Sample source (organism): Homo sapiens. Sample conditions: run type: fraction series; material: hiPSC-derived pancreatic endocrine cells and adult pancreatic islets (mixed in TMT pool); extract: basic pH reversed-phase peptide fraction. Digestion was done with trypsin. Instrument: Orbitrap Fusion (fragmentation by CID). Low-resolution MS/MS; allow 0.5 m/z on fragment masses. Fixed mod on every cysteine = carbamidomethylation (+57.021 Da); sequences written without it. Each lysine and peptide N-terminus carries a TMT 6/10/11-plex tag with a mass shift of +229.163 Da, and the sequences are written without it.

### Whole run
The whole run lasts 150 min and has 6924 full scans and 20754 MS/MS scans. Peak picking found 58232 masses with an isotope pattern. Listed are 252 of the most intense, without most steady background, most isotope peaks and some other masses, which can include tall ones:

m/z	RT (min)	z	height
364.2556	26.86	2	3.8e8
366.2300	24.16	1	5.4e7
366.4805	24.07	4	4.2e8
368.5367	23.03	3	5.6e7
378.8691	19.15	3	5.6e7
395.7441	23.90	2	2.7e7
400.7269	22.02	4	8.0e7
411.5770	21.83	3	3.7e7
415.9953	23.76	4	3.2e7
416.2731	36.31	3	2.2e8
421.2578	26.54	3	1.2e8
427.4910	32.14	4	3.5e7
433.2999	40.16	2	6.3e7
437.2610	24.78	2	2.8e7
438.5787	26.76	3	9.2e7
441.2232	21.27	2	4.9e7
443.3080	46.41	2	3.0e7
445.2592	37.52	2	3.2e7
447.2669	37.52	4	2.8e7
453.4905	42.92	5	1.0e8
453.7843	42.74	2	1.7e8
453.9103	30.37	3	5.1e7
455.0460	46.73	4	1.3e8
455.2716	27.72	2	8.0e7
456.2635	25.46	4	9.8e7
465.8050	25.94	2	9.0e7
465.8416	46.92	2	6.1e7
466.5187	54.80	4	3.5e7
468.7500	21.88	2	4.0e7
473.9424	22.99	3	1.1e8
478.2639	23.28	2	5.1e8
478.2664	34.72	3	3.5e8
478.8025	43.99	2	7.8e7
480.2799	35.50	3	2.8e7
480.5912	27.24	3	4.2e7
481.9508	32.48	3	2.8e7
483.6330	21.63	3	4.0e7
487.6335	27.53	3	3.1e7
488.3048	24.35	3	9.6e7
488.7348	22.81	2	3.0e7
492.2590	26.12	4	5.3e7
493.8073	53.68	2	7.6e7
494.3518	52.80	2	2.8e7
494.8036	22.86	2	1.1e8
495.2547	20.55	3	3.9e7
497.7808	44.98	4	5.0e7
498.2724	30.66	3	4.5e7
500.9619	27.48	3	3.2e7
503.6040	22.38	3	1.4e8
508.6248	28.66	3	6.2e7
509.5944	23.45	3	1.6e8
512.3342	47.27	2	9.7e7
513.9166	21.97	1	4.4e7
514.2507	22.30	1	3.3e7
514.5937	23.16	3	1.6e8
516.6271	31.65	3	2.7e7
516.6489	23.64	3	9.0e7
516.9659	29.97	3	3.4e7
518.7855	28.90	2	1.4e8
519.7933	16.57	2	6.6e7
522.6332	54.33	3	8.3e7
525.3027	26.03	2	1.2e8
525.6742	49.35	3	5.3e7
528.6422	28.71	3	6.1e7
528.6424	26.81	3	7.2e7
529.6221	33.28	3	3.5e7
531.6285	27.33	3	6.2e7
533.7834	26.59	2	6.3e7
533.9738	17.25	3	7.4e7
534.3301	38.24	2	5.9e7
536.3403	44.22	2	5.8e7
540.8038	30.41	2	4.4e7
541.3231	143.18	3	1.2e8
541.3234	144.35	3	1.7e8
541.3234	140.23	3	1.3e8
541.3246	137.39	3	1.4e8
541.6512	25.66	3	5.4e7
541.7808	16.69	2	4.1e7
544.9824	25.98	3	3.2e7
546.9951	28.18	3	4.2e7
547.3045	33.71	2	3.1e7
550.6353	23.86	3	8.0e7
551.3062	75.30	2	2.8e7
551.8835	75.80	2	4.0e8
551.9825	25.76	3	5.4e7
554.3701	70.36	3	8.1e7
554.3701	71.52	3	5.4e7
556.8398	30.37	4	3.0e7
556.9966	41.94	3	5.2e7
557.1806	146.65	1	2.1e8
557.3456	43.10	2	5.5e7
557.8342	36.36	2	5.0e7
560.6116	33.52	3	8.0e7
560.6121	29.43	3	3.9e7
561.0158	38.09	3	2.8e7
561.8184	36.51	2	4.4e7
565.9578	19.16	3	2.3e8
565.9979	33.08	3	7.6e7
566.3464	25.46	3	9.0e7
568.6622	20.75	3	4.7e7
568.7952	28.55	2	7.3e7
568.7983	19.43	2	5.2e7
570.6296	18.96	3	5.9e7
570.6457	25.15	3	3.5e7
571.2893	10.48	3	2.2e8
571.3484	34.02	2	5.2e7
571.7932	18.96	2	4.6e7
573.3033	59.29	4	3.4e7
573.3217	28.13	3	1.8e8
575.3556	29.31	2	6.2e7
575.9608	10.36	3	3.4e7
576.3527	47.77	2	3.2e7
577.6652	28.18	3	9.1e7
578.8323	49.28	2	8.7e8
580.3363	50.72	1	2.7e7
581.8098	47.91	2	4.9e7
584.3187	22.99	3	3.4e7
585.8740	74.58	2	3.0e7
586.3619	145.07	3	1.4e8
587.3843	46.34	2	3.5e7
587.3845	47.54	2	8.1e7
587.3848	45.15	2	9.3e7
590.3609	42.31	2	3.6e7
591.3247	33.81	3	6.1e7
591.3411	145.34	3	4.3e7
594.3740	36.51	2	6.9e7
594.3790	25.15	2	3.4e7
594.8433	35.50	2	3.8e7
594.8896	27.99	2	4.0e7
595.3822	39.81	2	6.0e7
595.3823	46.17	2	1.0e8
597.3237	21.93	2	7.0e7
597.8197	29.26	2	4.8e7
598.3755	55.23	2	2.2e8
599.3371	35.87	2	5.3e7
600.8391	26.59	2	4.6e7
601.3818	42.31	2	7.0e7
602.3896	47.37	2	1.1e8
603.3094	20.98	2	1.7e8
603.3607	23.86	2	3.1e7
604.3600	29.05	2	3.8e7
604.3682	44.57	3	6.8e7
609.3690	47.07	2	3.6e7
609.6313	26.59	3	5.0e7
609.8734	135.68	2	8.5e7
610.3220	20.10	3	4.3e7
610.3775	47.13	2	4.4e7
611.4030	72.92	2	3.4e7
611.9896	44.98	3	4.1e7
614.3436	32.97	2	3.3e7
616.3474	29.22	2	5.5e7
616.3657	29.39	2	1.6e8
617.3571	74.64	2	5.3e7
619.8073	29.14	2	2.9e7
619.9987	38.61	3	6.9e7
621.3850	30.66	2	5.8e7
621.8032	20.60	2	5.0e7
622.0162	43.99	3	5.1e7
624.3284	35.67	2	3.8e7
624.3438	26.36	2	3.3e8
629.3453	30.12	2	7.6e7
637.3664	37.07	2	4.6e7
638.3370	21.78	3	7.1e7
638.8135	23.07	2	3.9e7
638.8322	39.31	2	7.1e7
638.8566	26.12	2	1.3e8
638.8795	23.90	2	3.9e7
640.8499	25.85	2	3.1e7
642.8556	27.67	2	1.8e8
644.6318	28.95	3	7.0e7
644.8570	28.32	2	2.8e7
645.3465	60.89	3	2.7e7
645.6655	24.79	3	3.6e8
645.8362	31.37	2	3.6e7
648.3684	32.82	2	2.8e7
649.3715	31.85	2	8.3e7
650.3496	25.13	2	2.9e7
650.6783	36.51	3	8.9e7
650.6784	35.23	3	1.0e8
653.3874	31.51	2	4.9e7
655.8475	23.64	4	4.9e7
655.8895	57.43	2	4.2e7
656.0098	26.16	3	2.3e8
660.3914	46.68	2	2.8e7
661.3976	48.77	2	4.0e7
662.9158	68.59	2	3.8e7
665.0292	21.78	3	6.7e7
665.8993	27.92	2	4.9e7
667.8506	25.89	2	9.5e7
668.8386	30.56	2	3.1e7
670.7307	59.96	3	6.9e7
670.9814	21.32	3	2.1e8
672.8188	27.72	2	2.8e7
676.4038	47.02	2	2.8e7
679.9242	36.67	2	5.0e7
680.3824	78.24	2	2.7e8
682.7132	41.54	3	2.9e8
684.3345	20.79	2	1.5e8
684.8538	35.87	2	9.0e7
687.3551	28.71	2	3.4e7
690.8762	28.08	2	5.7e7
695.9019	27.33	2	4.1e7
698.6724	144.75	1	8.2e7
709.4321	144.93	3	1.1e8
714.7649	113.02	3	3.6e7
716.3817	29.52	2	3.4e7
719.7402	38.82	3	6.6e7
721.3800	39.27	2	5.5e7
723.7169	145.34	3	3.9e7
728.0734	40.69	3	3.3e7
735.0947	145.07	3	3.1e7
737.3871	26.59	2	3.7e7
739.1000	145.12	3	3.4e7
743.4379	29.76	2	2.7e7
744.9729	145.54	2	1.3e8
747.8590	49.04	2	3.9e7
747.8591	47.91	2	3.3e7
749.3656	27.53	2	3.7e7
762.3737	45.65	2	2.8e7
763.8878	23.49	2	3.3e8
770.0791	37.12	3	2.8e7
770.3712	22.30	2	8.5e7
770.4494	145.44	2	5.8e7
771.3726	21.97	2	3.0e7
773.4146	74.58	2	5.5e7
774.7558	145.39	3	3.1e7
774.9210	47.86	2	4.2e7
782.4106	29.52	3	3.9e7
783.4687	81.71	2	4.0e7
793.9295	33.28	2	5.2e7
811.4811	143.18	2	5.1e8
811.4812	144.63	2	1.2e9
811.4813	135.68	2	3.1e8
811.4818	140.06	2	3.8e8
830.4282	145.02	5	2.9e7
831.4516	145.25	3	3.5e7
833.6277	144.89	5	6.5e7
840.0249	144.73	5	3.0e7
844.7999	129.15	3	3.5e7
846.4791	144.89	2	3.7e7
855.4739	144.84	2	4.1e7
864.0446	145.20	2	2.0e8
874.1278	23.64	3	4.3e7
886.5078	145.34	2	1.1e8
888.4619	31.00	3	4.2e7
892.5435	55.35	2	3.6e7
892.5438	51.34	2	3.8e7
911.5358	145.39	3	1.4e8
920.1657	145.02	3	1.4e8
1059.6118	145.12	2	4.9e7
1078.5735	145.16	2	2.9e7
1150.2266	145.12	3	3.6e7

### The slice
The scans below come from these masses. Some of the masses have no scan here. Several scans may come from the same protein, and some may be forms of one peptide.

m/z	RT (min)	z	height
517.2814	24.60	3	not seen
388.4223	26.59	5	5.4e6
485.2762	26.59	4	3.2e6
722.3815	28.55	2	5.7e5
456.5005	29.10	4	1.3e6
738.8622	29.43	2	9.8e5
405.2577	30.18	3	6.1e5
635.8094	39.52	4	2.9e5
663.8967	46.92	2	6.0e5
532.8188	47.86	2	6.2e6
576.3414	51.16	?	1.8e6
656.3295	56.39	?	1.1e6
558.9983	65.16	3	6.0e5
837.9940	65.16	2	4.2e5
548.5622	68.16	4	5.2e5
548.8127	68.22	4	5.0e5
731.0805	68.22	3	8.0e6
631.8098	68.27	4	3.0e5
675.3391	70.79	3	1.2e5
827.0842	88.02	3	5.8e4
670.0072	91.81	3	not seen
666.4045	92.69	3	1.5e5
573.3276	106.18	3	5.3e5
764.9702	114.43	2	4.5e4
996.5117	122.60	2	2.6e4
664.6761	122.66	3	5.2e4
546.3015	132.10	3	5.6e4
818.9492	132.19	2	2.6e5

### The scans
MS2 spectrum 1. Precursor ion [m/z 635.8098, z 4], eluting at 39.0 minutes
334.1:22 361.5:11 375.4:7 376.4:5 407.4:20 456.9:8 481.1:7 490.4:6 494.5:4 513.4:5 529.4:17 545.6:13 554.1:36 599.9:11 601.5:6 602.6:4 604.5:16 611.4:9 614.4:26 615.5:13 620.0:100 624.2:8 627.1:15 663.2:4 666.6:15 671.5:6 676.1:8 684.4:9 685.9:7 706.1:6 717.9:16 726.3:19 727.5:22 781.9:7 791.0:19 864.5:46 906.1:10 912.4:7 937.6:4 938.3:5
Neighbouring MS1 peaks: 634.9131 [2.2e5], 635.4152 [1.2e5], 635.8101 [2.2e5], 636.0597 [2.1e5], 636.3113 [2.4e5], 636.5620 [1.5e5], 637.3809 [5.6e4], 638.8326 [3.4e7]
Suggested sequence: AVEHM[+15.9949]FETEDGSKDEWR [secure]
Protein: Spindlin-1 (SPIN1, Q9Y657)
Annotation:
m/z 361.5: y(2)
m/z 490.4: y(3)
m/z 554.1: y(7)++
m/z 611.4: y(8)++
m/z 676.1: y(9)++
m/z 726.3: y(10)++
m/z 791.0: y(11)++
m/z 864.5: y(12)++
m/z 938.3: y(13)++
m/z 529.4: b(3)
m/z 666.6: b(4)
m/z 334.1: b(4)++
m/z 407.4: b(5)++
m/z 481.1: b(6)++
m/z 545.6: b(7)++
m/z 620.0: y(13)-H2O+++

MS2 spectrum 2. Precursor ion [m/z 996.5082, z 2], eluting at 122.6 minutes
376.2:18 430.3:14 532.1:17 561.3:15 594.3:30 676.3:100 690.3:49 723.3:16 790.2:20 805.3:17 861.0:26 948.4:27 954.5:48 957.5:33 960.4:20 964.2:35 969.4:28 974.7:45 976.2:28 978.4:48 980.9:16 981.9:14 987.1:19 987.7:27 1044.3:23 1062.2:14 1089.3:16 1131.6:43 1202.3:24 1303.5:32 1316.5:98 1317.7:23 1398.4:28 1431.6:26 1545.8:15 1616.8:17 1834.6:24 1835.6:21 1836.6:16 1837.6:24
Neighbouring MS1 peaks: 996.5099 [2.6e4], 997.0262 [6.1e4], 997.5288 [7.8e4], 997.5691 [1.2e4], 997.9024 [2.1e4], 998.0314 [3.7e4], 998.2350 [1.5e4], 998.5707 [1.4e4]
Suggested sequence: SLMDNASSSFEFAK [secure]
Protein: Intraflagellar transport protein 56 (IFT56, A0AVF1)
Annotation:
m/z 376.2: y(1)
m/z 594.3: y(3)
m/z 723.3: y(4)
m/z 957.5: y(6)
m/z 1044.3: y(7)
m/z 1131.6: y(8)
m/z 1202.3: y(9)
m/z 1316.5: y(10)
m/z 1431.6: y(11)
m/z 430.3: b(2)
m/z 561.3: b(3)
m/z 676.3: b(4)
m/z 790.2: b(5)
m/z 861.0: b(6)
m/z 948.4: b(7)
m/z 1398.4: b(11)
m/z 1545.8: b(12)
m/z 1616.8: b(13)
m/z 987.7: precursor-H2O++

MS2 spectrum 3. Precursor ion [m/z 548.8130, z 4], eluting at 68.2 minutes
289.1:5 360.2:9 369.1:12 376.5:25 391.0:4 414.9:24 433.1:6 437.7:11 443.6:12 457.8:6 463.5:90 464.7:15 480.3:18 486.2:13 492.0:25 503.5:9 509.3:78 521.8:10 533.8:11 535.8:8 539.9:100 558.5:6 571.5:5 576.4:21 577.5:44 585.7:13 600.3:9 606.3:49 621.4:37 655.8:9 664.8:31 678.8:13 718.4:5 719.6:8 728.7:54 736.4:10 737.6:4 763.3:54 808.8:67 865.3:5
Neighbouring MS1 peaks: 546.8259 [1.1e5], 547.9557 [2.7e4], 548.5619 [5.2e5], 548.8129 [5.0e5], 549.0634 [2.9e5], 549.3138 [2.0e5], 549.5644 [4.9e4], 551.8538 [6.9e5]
Suggested sequence: SRDLLVQQASQCLSK isolated at M+1 [favoured]; or SRDLLVQ[+0.9840]QASQCLSK [outside chance]; or SRDLLVQQ[+0.9840]ASQCLSK [outside chance]
A deamidated peptide is hard to tell from a heavier isotope of the unmodified one.
Protein: Heterogeneous nuclear ribonucleoprotein U-like protein 2 (HNRNPUL2, Q1KMD3)
Annotation for the first candidate:
m/z 376.5: y(1)
m/z 463.5: y(2)
m/z 736.4: y(4)
m/z 433.1: y(5)++
m/z 521.8: b(7)++
m/z 585.7: b(8)++
m/z 621.4: b(9)++
m/z 664.8: b(10)++
m/z 728.7: b(11)++
m/z 808.8: b(12)++
m/z 865.3: b(13)++
m/z 558.5: y(3)-H2O
m/z 718.4: y(4)-H2O
m/z 571.5: b(3)-NH3

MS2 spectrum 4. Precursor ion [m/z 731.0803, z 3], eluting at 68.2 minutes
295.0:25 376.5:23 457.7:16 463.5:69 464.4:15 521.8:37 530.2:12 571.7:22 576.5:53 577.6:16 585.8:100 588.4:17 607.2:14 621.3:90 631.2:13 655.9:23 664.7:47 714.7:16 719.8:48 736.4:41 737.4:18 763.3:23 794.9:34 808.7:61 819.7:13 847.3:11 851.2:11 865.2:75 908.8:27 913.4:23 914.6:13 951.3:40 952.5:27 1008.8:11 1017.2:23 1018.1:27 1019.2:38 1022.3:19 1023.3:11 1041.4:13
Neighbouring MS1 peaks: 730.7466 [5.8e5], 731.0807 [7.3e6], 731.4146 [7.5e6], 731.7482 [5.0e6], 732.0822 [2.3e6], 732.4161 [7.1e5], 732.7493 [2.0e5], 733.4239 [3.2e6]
Suggested sequence: SRDLLVQQASQCLSK [secure]
Protein: Heterogeneous nuclear ribonucleoprotein U-like protein 2 (HNRNPUL2, Q1KMD3)
Annotation:
m/z 376.5: y(1)
m/z 463.5: y(2)
m/z 576.5: y(3)
m/z 736.4: y(4)
m/z 951.3: y(6)
m/z 588.4: b(3)
m/z 295.0: b(3)++
m/z 913.4: b(6)
m/z 521.8: b(7)++
m/z 585.8: b(8)++
m/z 621.3: b(9)++
m/z 664.7: b(10)++
m/z 808.7: b(12)++
m/z 865.2: b(13)++
m/z 908.8: b(14)++
m/z 851.2: y(13)-H2O++
m/z 464.4: y(2) isotope
m/z 577.6: y(3) isotope
m/z 737.4: y(4) isotope

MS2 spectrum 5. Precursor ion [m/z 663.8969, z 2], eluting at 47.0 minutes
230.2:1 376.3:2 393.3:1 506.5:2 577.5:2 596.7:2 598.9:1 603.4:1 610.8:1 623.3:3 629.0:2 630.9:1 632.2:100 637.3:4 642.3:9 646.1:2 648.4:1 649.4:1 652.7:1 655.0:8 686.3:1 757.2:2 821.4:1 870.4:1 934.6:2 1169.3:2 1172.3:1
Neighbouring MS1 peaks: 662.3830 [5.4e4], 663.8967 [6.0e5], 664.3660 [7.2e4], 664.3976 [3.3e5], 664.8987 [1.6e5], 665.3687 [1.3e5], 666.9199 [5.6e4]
Suggested sequence: YLAM[+15.9949]NLK [probable]
Protein: eIF-2-alpha kinase GCN2 (EIF2AK4, Q9P2K8)
Annotation:
m/z 376.3: y(1)
m/z 603.4: y(3)
m/z 393.3: b(1)
m/z 506.5: b(2)
m/z 577.5: b(3)
m/z 655.0: precursor-H2O++

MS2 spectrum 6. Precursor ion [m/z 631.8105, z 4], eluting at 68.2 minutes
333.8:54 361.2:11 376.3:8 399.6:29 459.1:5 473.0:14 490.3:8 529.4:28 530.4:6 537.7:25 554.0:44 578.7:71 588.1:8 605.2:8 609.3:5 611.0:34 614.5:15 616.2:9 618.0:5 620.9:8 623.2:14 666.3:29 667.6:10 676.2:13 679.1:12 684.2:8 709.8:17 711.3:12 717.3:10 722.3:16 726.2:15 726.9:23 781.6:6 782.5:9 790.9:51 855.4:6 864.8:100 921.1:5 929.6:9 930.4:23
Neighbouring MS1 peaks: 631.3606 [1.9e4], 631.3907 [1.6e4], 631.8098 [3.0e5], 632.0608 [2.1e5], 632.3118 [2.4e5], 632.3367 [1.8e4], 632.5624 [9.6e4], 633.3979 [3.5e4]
Against scan 1, the neutral mass is about 16.00 Da lighter. Shared peaks include scan 1's b(4), b(4)++, y(2), y(3), y(7)++, y(9)++, y(11)++ and y(12)++. Moved by the same mass, divided by the ion's charge: that scan's b(6)++ to 473.0, b(7)++ to 537.7, y(13)++ to 930.4.
Suggested sequence: AVEHMFETEDGSKDEWR [secure]
Protein: Spindlin-1 (SPIN1, Q9Y657)
Annotation:
m/z 361.2: y(2)
m/z 490.3: y(3)
m/z 605.2: y(4)
m/z 554.0: y(7)++
m/z 676.2: y(9)++
m/z 790.9: y(11)++
m/z 864.8: y(12)++
m/z 930.4: y(13)++
m/z 529.4: b(3)
m/z 666.3: b(4)
m/z 333.8: b(4)++
m/z 473.0: b(6)++
m/z 537.7: b(7)++
m/z 588.1: b(8)++
m/z 709.8: b(10)++
m/z 722.3: b(15)+++
m/z 855.4: y(12)-H2O++
m/z 921.1: y(13)-H2O++
m/z 530.4: b(3) isotope

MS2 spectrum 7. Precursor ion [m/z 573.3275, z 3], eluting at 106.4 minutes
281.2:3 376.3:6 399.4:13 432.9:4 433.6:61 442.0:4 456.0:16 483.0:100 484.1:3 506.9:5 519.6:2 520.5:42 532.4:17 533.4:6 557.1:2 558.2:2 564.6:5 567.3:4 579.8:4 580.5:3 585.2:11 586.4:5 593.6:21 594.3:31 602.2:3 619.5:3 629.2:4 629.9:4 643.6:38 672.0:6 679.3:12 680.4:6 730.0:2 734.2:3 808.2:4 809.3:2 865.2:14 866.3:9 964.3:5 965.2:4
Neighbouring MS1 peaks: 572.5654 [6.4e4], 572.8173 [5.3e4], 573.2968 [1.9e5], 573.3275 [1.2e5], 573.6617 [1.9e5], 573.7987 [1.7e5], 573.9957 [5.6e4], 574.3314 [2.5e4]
Suggested sequence: AFHPDLEFVGK [secure]
Protein: Acyl-CoA 6-desaturase (FADS2, O95864)
Annotation:
m/z 376.3: y(1)
m/z 433.6: y(2)
m/z 532.4: y(3)
m/z 679.3: y(4)
m/z 585.2: b(3)
m/z 399.4: b(5)++
m/z 456.0: b(6)++
m/z 520.5: b(7)++
m/z 593.6: b(8)++
m/z 643.6: b(9)++
m/z 672.0: b(10)++
m/z 533.4: y(3) isotope
m/z 586.4: b(3) isotope
m/z 680.4: y(4) isotope

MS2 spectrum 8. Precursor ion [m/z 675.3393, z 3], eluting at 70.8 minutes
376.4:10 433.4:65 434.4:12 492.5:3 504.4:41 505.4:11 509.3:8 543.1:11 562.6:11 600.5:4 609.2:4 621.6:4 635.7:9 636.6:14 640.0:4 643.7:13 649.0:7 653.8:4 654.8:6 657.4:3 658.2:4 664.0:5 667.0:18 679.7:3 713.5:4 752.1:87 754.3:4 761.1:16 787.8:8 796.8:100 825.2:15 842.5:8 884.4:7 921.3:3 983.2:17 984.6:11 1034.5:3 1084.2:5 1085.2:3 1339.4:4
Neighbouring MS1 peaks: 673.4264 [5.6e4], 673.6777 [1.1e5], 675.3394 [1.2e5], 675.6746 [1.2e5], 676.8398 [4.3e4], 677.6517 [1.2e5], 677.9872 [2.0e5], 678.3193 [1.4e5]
Suggested sequence: N[+0.9840]NDFYVTGESYAGK [uncertain]; or NN[+0.9840]DFYVTGESYAGK [uncertain]
These differ only in where the modification sits.
Protein: Probable serine carboxypeptidase CPVL (CPVL, Q9H3G5)
Annotation for the first candidate:
m/z 376.4: y(1)
m/z 433.4: y(2)
m/z 504.4: y(3)
m/z 754.3: y(5)
m/z 884.4: b(5)
m/z 983.2: b(6)
m/z 543.1: b(7)++
m/z 635.7: b(9)++
m/z 761.1: b(11)++
m/z 796.8: b(12)++
m/z 825.2: b(13)++
m/z 752.1: b(11)-H2O++
m/z 643.7: y(10)-NH3++ or y(10)-H2O++
m/z 787.8: b(12)-H2O++ or b(12)-NH3++
m/z 434.4: y(2) isotope
m/z 505.4: y(3) isotope

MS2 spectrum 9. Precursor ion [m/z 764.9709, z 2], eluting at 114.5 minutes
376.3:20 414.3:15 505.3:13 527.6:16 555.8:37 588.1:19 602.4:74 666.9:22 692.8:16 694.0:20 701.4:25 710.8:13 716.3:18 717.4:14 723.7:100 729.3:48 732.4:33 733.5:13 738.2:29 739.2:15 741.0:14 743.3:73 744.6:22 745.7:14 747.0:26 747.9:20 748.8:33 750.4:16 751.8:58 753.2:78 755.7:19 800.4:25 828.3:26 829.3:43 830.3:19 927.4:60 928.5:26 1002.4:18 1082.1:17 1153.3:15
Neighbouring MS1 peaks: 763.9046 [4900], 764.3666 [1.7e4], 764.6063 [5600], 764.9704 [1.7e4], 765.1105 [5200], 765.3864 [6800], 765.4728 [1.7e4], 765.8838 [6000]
Suggested sequence: ALLSDVVPEK [secure]
Protein: Major facilitator superfamily domain-containing protein 9 (MFSD9, Q8NBP5)
Annotation:
m/z 376.3: y(1)
m/z 505.3: y(2)
m/z 602.4: y(3)
m/z 701.4: y(4)
m/z 800.4: y(5)
m/z 1002.4: y(7)
m/z 414.3: b(2)
m/z 729.3: b(5)
m/z 828.3: b(6)
m/z 927.4: b(7)
m/z 755.7: precursor-H2O++
m/z 928.5: b(7) isotope

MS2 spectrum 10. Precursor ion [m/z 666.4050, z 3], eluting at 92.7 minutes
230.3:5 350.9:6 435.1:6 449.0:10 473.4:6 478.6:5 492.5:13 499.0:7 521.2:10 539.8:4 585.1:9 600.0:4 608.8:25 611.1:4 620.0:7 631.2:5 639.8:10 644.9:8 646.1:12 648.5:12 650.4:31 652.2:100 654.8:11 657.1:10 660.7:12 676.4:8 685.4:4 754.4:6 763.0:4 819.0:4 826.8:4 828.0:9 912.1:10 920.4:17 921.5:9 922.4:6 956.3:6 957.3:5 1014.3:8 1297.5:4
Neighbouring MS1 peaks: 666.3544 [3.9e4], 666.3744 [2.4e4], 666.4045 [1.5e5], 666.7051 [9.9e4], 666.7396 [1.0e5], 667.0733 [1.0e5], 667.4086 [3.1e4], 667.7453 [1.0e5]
Suggested sequence: LKPVSPGTITCPLR [secure]
Protein: APC membrane recruitment protein 2 (AMER2, Q8N7J2)
Annotation:
m/z 646.1: y(5)
m/z 1297.5: y(12)
m/z 828.0: y(13)++
m/z 350.9: b(2)++
m/z 449.0: b(4)++
m/z 492.5: b(5)++
m/z 620.0: b(8)++
m/z 676.4: b(9)++
m/z 912.1: b(13)++
m/z 499.0: y(9)-H2O++
m/z 819.0: y(13)-H2O++
m/z 660.7: precursor-H2O+++

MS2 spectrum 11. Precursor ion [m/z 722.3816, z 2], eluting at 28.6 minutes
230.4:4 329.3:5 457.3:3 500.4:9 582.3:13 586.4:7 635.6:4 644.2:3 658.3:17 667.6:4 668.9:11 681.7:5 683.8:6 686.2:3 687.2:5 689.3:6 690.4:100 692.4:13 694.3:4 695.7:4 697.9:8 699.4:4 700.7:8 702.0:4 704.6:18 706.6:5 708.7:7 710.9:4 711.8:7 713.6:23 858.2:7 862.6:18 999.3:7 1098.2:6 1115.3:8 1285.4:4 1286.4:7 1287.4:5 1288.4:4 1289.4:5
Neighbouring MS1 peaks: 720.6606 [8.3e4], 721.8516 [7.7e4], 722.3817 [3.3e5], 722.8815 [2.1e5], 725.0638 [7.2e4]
Suggested sequence: VQEFEHVNGR [secure]
Protein: Chromodomain-helicase-DNA-binding protein 4 (CHD4, Q14839)
Annotation:
m/z 582.3: y(5)
m/z 858.2: y(7)
m/z 1115.3: y(9)
m/z 329.3: b(1)
m/z 457.3: b(2)
m/z 586.4: b(3)
m/z 862.6: b(5)
m/z 999.3: b(6)
m/z 500.4: b(6)++
m/z 694.3: y(6)-NH3
m/z 713.6: precursor-H2O++

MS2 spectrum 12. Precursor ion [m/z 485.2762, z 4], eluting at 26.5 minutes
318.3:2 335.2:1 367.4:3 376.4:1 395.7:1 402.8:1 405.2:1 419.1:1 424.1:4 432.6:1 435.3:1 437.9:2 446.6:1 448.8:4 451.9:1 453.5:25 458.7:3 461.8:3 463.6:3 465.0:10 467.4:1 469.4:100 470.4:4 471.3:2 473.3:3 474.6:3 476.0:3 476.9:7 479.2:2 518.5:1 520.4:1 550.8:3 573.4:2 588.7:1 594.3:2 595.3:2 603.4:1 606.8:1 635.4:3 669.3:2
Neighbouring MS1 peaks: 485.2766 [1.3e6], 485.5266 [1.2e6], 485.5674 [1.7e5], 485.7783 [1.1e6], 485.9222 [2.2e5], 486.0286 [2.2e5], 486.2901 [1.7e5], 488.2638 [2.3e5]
Suggested sequence: KLHDM[+15.9949]LGPHM[+15.9949]LR [probable]
Protein: Chromodomain-helicase-DNA-binding protein 4 (CHD4, Q14839)
Annotation:
m/z 635.4: b(7)++

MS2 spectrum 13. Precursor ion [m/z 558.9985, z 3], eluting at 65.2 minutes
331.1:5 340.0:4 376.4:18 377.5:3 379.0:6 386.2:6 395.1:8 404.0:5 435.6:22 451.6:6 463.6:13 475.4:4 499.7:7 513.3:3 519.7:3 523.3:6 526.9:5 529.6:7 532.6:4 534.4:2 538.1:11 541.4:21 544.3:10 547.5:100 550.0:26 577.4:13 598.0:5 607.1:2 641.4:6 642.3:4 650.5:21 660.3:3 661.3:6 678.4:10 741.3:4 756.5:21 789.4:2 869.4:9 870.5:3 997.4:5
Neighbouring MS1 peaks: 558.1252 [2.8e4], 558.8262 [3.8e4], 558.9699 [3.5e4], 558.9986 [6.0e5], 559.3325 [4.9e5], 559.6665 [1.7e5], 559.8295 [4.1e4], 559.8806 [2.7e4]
Suggested sequence: VALQDLQTNSK [secure]
Protein: TAF6-like RNA polymerase II p300/CBP-associated factor-associated factor 65 kDa subunit 6L (TAF6L, Q9Y6J9)
Annotation:
m/z 376.4: y(1)
m/z 463.6: y(2)
m/z 577.4: y(3)
m/z 678.4: y(4)
m/z 404.0: y(5)++
m/z 513.3: b(3)
m/z 641.4: b(4)
m/z 756.5: b(5)
m/z 379.0: b(5)++
m/z 869.4: b(6)
m/z 435.6: b(6)++
m/z 550.0: b(8)++
m/z 650.5: b(10)++
m/z 660.3: y(4)-H2O
m/z 661.3: y(4)-NH3
m/z 377.5: y(1) isotope
m/z 870.5: b(6) isotope

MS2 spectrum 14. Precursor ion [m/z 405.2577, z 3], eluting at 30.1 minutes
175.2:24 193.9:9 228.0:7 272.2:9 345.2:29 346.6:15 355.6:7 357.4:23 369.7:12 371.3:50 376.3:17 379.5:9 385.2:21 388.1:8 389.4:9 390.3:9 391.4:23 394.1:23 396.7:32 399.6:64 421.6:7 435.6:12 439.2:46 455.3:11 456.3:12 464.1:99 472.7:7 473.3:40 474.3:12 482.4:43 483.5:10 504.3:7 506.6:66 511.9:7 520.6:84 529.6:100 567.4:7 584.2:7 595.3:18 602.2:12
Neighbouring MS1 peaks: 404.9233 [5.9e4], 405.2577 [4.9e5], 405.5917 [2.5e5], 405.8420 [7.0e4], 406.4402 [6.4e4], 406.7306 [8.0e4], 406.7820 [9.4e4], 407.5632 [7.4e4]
Suggested sequence: RLLEQGIR [secure]
Protein: DNA polymerase delta catalytic subunit (POLD1, P28340)
Annotation:
m/z 175.2: y(1)
m/z 345.2: y(3)
m/z 473.3: y(4)
m/z 602.2: y(5)
m/z 193.9: b(1)++
m/z 371.3: b(4)++
m/z 435.6: b(5)++
m/z 464.1: b(6)++
m/z 520.6: b(7)++
m/z 399.6: precursor-H2O+++
m/z 474.3: y(4) isotope

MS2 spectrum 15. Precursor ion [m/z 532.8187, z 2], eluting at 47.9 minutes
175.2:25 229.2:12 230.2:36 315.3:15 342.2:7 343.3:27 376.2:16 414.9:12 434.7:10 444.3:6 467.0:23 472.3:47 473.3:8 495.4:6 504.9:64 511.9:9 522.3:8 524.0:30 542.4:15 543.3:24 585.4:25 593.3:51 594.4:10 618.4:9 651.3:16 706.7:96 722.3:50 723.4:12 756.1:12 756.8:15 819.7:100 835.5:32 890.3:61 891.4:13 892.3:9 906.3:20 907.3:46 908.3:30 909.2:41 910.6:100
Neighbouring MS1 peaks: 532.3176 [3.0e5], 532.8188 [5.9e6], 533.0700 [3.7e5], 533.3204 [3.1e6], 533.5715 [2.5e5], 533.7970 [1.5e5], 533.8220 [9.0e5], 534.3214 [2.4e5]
Suggested sequence: LEAYLAR [secure]
Protein: Nestin (NES, P48681)
Annotation:
m/z 175.2: y(1)
m/z 522.3: y(4)
m/z 593.3: y(5)
m/z 722.3: y(6)
m/z 343.3: b(1)
m/z 472.3: b(2)
m/z 543.3: b(3)
m/z 229.2: y(2)-NH3
m/z 342.2: y(3)-NH3
m/z 315.3: a(1)
m/z 444.3: a(2)
m/z 524.0: precursor-H2O++
m/z 473.3: b(2) isotope
m/z 594.4: y(5) isotope
m/z 723.4: y(6) isotope

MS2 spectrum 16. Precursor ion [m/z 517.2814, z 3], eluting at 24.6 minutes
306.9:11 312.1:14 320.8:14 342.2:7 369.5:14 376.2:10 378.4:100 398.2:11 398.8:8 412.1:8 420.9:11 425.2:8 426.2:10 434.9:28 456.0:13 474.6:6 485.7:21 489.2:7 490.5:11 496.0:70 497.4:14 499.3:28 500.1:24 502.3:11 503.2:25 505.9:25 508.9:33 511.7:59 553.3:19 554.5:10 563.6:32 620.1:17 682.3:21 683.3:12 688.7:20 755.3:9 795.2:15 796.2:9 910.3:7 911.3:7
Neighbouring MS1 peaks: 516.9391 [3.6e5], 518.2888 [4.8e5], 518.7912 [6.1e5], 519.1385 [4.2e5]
Suggested sequence: SVSHDLEQLHR [secure]
Protein: TAF6-like RNA polymerase II p300/CBP-associated factor-associated factor 65 kDa subunit 6L (TAF6L, Q9Y6J9)
Annotation:
m/z 312.1: y(2)
m/z 425.2: y(3)
m/z 553.3: y(4)
m/z 682.3: y(5)
m/z 910.3: y(7)
m/z 456.0: y(7)++
m/z 412.1: y(10)+++
m/z 503.2: b(3)
m/z 320.8: b(4)++
m/z 755.3: b(5)
m/z 378.4: b(5)++
m/z 434.9: b(6)++
m/z 499.3: b(7)++
m/z 563.6: b(8)++
m/z 620.1: b(9)++
m/z 398.2: y(6)++ or b(2)-H2O
m/z 683.3: y(5) isotope

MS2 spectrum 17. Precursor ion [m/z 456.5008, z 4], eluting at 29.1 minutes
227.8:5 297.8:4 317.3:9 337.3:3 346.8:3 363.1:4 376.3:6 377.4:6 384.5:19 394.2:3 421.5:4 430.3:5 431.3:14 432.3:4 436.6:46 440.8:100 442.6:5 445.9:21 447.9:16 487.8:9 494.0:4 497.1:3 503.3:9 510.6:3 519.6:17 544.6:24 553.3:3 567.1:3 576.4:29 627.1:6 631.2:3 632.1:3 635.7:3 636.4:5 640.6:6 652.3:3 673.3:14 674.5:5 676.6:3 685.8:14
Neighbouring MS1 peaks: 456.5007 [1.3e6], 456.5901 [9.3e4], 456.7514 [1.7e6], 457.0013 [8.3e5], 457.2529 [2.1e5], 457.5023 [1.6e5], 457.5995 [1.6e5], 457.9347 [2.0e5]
Suggested sequence: SNLELM[+15.9949]HTVVHAAR [secure]
Protein: Protein Wnt-11 (WNT11, O96014)
Annotation:
m/z 377.4: y(7)++
m/z 445.9: y(8)++
m/z 519.6: y(9)++
m/z 384.5: y(10)+++
m/z 640.6: y(11)++
m/z 431.3: b(2)
m/z 685.8: b(10)++
m/z 317.3: y(3) or b(1)
m/z 503.3: y(13)+++ or b(11)+++
m/z 432.3: b(2) isotope

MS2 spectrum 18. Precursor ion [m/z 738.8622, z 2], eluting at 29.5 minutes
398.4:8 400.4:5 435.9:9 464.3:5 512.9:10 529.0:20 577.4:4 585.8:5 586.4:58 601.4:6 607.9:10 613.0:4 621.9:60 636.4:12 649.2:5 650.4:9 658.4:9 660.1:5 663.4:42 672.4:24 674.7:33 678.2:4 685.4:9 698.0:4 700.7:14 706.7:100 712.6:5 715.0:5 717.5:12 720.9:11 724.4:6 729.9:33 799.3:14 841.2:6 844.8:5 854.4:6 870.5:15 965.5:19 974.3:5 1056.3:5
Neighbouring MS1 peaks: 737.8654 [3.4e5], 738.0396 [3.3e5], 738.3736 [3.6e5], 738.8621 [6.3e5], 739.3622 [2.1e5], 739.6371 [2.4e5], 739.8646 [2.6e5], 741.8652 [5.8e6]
Suggested sequence: VIGHYAGEDATD [secure]
Protein: Acyl-CoA 6-desaturase (FADS2, O95864)
Annotation:
m/z 678.2: y(7)
m/z 841.2: y(8)
m/z 636.4: b(4)
m/z 799.3: b(5)
m/z 870.5: b(6)
m/z 435.9: b(6)++
m/z 529.0: b(8)++
m/z 586.4: b(9)++
m/z 621.9: b(10)++
m/z 672.4: b(11)++
m/z 660.1: y(7)-H2O
m/z 729.9: precursor-H2O++

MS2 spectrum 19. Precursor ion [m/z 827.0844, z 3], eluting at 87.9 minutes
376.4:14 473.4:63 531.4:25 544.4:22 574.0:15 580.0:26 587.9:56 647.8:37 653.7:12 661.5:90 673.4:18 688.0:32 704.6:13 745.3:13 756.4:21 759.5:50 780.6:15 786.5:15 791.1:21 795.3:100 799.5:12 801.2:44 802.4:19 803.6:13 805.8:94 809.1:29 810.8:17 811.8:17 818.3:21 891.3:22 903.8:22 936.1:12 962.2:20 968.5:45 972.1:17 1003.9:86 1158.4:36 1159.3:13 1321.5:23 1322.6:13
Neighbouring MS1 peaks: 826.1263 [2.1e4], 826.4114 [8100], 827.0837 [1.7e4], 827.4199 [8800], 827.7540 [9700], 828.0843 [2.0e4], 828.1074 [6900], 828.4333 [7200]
Suggested sequence: CCNHPYLFPVAAM[+15.9949]EAPK [secure]
Protein: Chromodomain-helicase-DNA-binding protein 4 (CHD4, Q14839)
Annotation:
m/z 376.4: y(1)
m/z 473.4: y(2)
m/z 544.4: y(3)
m/z 673.4: y(4)
m/z 891.3: y(6)
m/z 962.2: y(7)
m/z 1158.4: y(9)
m/z 580.0: y(9)++
m/z 653.7: y(10)++
m/z 791.1: y(12)++
m/z 801.2: b(4)
m/z 587.9: b(7)++
m/z 1321.5: b(8)
m/z 661.5: b(8)++
m/z 759.5: b(10)++
m/z 795.3: b(11)++
m/z 903.8: b(13)++
m/z 968.5: b(14)++
m/z 1003.9: b(15)++
m/z 531.4: y(8)++ or b(6)++
m/z 802.4: b(4) isotope
m/z 1159.3: y(9) isotope
m/z 1322.6: b(8) isotope

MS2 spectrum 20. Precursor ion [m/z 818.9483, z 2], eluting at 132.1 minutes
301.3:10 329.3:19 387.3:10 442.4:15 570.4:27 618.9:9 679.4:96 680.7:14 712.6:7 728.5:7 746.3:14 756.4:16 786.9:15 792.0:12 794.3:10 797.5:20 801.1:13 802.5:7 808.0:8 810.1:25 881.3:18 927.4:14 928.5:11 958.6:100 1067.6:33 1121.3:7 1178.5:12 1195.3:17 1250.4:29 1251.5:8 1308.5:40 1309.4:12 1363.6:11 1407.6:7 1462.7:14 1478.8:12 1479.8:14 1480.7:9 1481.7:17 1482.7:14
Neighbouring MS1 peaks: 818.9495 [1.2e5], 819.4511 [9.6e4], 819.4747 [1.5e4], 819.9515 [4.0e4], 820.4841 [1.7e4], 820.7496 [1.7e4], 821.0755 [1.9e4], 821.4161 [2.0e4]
Suggested sequence: VLQWSDYEIVR [secure]
Protein: Ras-related protein Rab-7L1 (RAB29, O14966)
Annotation:
m/z 387.3: y(3)
m/z 679.4: y(5)
m/z 794.3: y(6)
m/z 881.3: y(7)
m/z 1067.6: y(8)
m/z 1308.5: y(10)
m/z 329.3: b(1)
m/z 442.4: b(2)
m/z 570.4: b(3)
m/z 756.4: b(4)
m/z 958.6: b(6)
m/z 1121.3: b(7)
m/z 1250.4: b(8)
m/z 1363.6: b(9)
m/z 1462.7: b(10)
m/z 1178.5: y(9)-NH3
m/z 301.3: a(1)
m/z 728.5: a(4)
m/z 810.1: precursor-H2O++
m/z 1251.5: b(8) isotope
m/z 1309.4: y(10) isotope

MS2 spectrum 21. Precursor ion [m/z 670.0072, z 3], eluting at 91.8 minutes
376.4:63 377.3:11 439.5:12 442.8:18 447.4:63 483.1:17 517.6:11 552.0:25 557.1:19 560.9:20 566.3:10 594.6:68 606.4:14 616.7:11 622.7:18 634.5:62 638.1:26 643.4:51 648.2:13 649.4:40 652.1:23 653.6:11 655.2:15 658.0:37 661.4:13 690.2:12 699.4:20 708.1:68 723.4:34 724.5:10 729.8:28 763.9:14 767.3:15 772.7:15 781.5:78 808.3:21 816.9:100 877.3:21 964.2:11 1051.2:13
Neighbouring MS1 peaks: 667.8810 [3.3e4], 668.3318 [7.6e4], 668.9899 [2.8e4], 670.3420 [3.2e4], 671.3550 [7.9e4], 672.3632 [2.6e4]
Against scan 2, the neutral mass is about 16.00 Da heavier. The peaks in common include that scan's y(1), y(3) and y(4).
Suggested sequence: SLM[+15.9949]DNASSSFEFAK [secure]
Protein: Intraflagellar transport protein 56 (IFT56, A0AVF1)
Annotation:
m/z 376.4: y(1)
m/z 447.4: y(2)
m/z 594.6: y(3)
m/z 723.4: y(4)
m/z 566.3: y(8)++
m/z 483.1: b(7)++
m/z 643.4: b(10)++
m/z 708.1: b(11)++
m/z 781.5: b(12)++
m/z 816.9: b(13)++
m/z 517.6: b(8)-H2O++
m/z 560.9: b(9)-H2O++
m/z 634.5: b(10)-H2O++
m/z 772.7: b(12)-H2O++
m/z 377.3: y(1) isotope
m/z 724.5: y(4) isotope

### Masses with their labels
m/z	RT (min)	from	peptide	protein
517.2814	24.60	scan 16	SVSHDLEQLHR	TAF6L
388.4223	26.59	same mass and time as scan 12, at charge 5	KLHDM[+15.9949]LGPHM[+15.9949]LR	CHD4
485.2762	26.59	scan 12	KLHDM[+15.9949]LGPHM[+15.9949]LR	CHD4
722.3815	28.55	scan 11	VQEFEHVNGR	CHD4
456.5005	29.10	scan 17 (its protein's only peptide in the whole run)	SNLELM[+15.9949]HTVVHAAR	WNT11 (rests on one peptide)
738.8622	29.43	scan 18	VIGHYAGEDATD	FADS2
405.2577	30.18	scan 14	RLLEQGIR	POLD1
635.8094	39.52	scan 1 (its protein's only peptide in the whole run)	AVEHM[+15.9949]FETEDGSKDEWR	SPIN1 (rests on one peptide)
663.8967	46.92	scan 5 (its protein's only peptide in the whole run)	YLAM[+15.9949]NLK	EIF2AK4 (rests on one peptide)
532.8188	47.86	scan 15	LEAYLAR	NES
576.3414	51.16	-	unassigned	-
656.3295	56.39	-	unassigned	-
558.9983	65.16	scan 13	VALQDLQTNSK	TAF6L
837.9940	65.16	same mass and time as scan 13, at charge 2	VALQDLQTNSK	TAF6L
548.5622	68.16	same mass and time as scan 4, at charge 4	SRDLLVQQASQCLSK	HNRNPUL2
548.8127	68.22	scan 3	SRDLLVQQASQCLSK isolated at M+1 (uncertain)	HNRNPUL2
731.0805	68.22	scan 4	SRDLLVQQASQCLSK	HNRNPUL2
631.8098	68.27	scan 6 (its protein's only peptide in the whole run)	AVEHMFETEDGSKDEWR	SPIN1 (rests on one peptide)
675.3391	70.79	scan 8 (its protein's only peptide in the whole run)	N[+0.9840]NDFYVTGESYAGK (site uncertain)	CPVL (rests on one peptide)
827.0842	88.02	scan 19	CCNHPYLFPVAAM[+15.9949]EAPK	CHD4
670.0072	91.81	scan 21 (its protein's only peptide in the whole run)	SLM[+15.9949]DNASSSFEFAK	IFT56 (rests on one peptide)
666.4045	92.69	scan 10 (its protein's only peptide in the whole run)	LKPVSPGTITCPLR	AMER2 (rests on one peptide)
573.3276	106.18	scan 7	AFHPDLEFVGK	FADS2
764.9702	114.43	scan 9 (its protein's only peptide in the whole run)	ALLSDVVPEK	MFSD9 (rests on one peptide)
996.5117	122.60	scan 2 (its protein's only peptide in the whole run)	SLMDNASSSFEFAK	IFT56 (rests on one peptide)
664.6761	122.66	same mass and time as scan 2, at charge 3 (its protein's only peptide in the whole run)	SLMDNASSSFEFAK	IFT56 (rests on one peptide)
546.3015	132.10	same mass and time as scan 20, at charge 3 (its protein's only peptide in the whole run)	VLQWSDYEIVR	RAB29 (rests on one peptide)
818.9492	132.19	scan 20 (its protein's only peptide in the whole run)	VLQWSDYEIVR	RAB29 (rests on one peptide)

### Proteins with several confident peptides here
- Scans 7 and 18: 2 peptides of Acyl-CoA 6-desaturase (FADS2, O95864). These scans cover residues 59-70 and 74-84 of its 444 residues.
- Scans 11, 12 and 19: 3 peptides of Chromodomain-helicase-DNA-binding protein 4 (CHD4, Q14839). These scans cover residues 945-956, 1018-1034 and 1506-1515 of its 1912 residues.
- Scans 13 and 16: 2 peptides of TAF6-like RNA polymerase II p300/CBP-associated factor-associated factor 65 kDa subunit 6L (TAF6L, Q9Y6J9). These scans cover residues 178-188 and 205-215 of its 622 residues.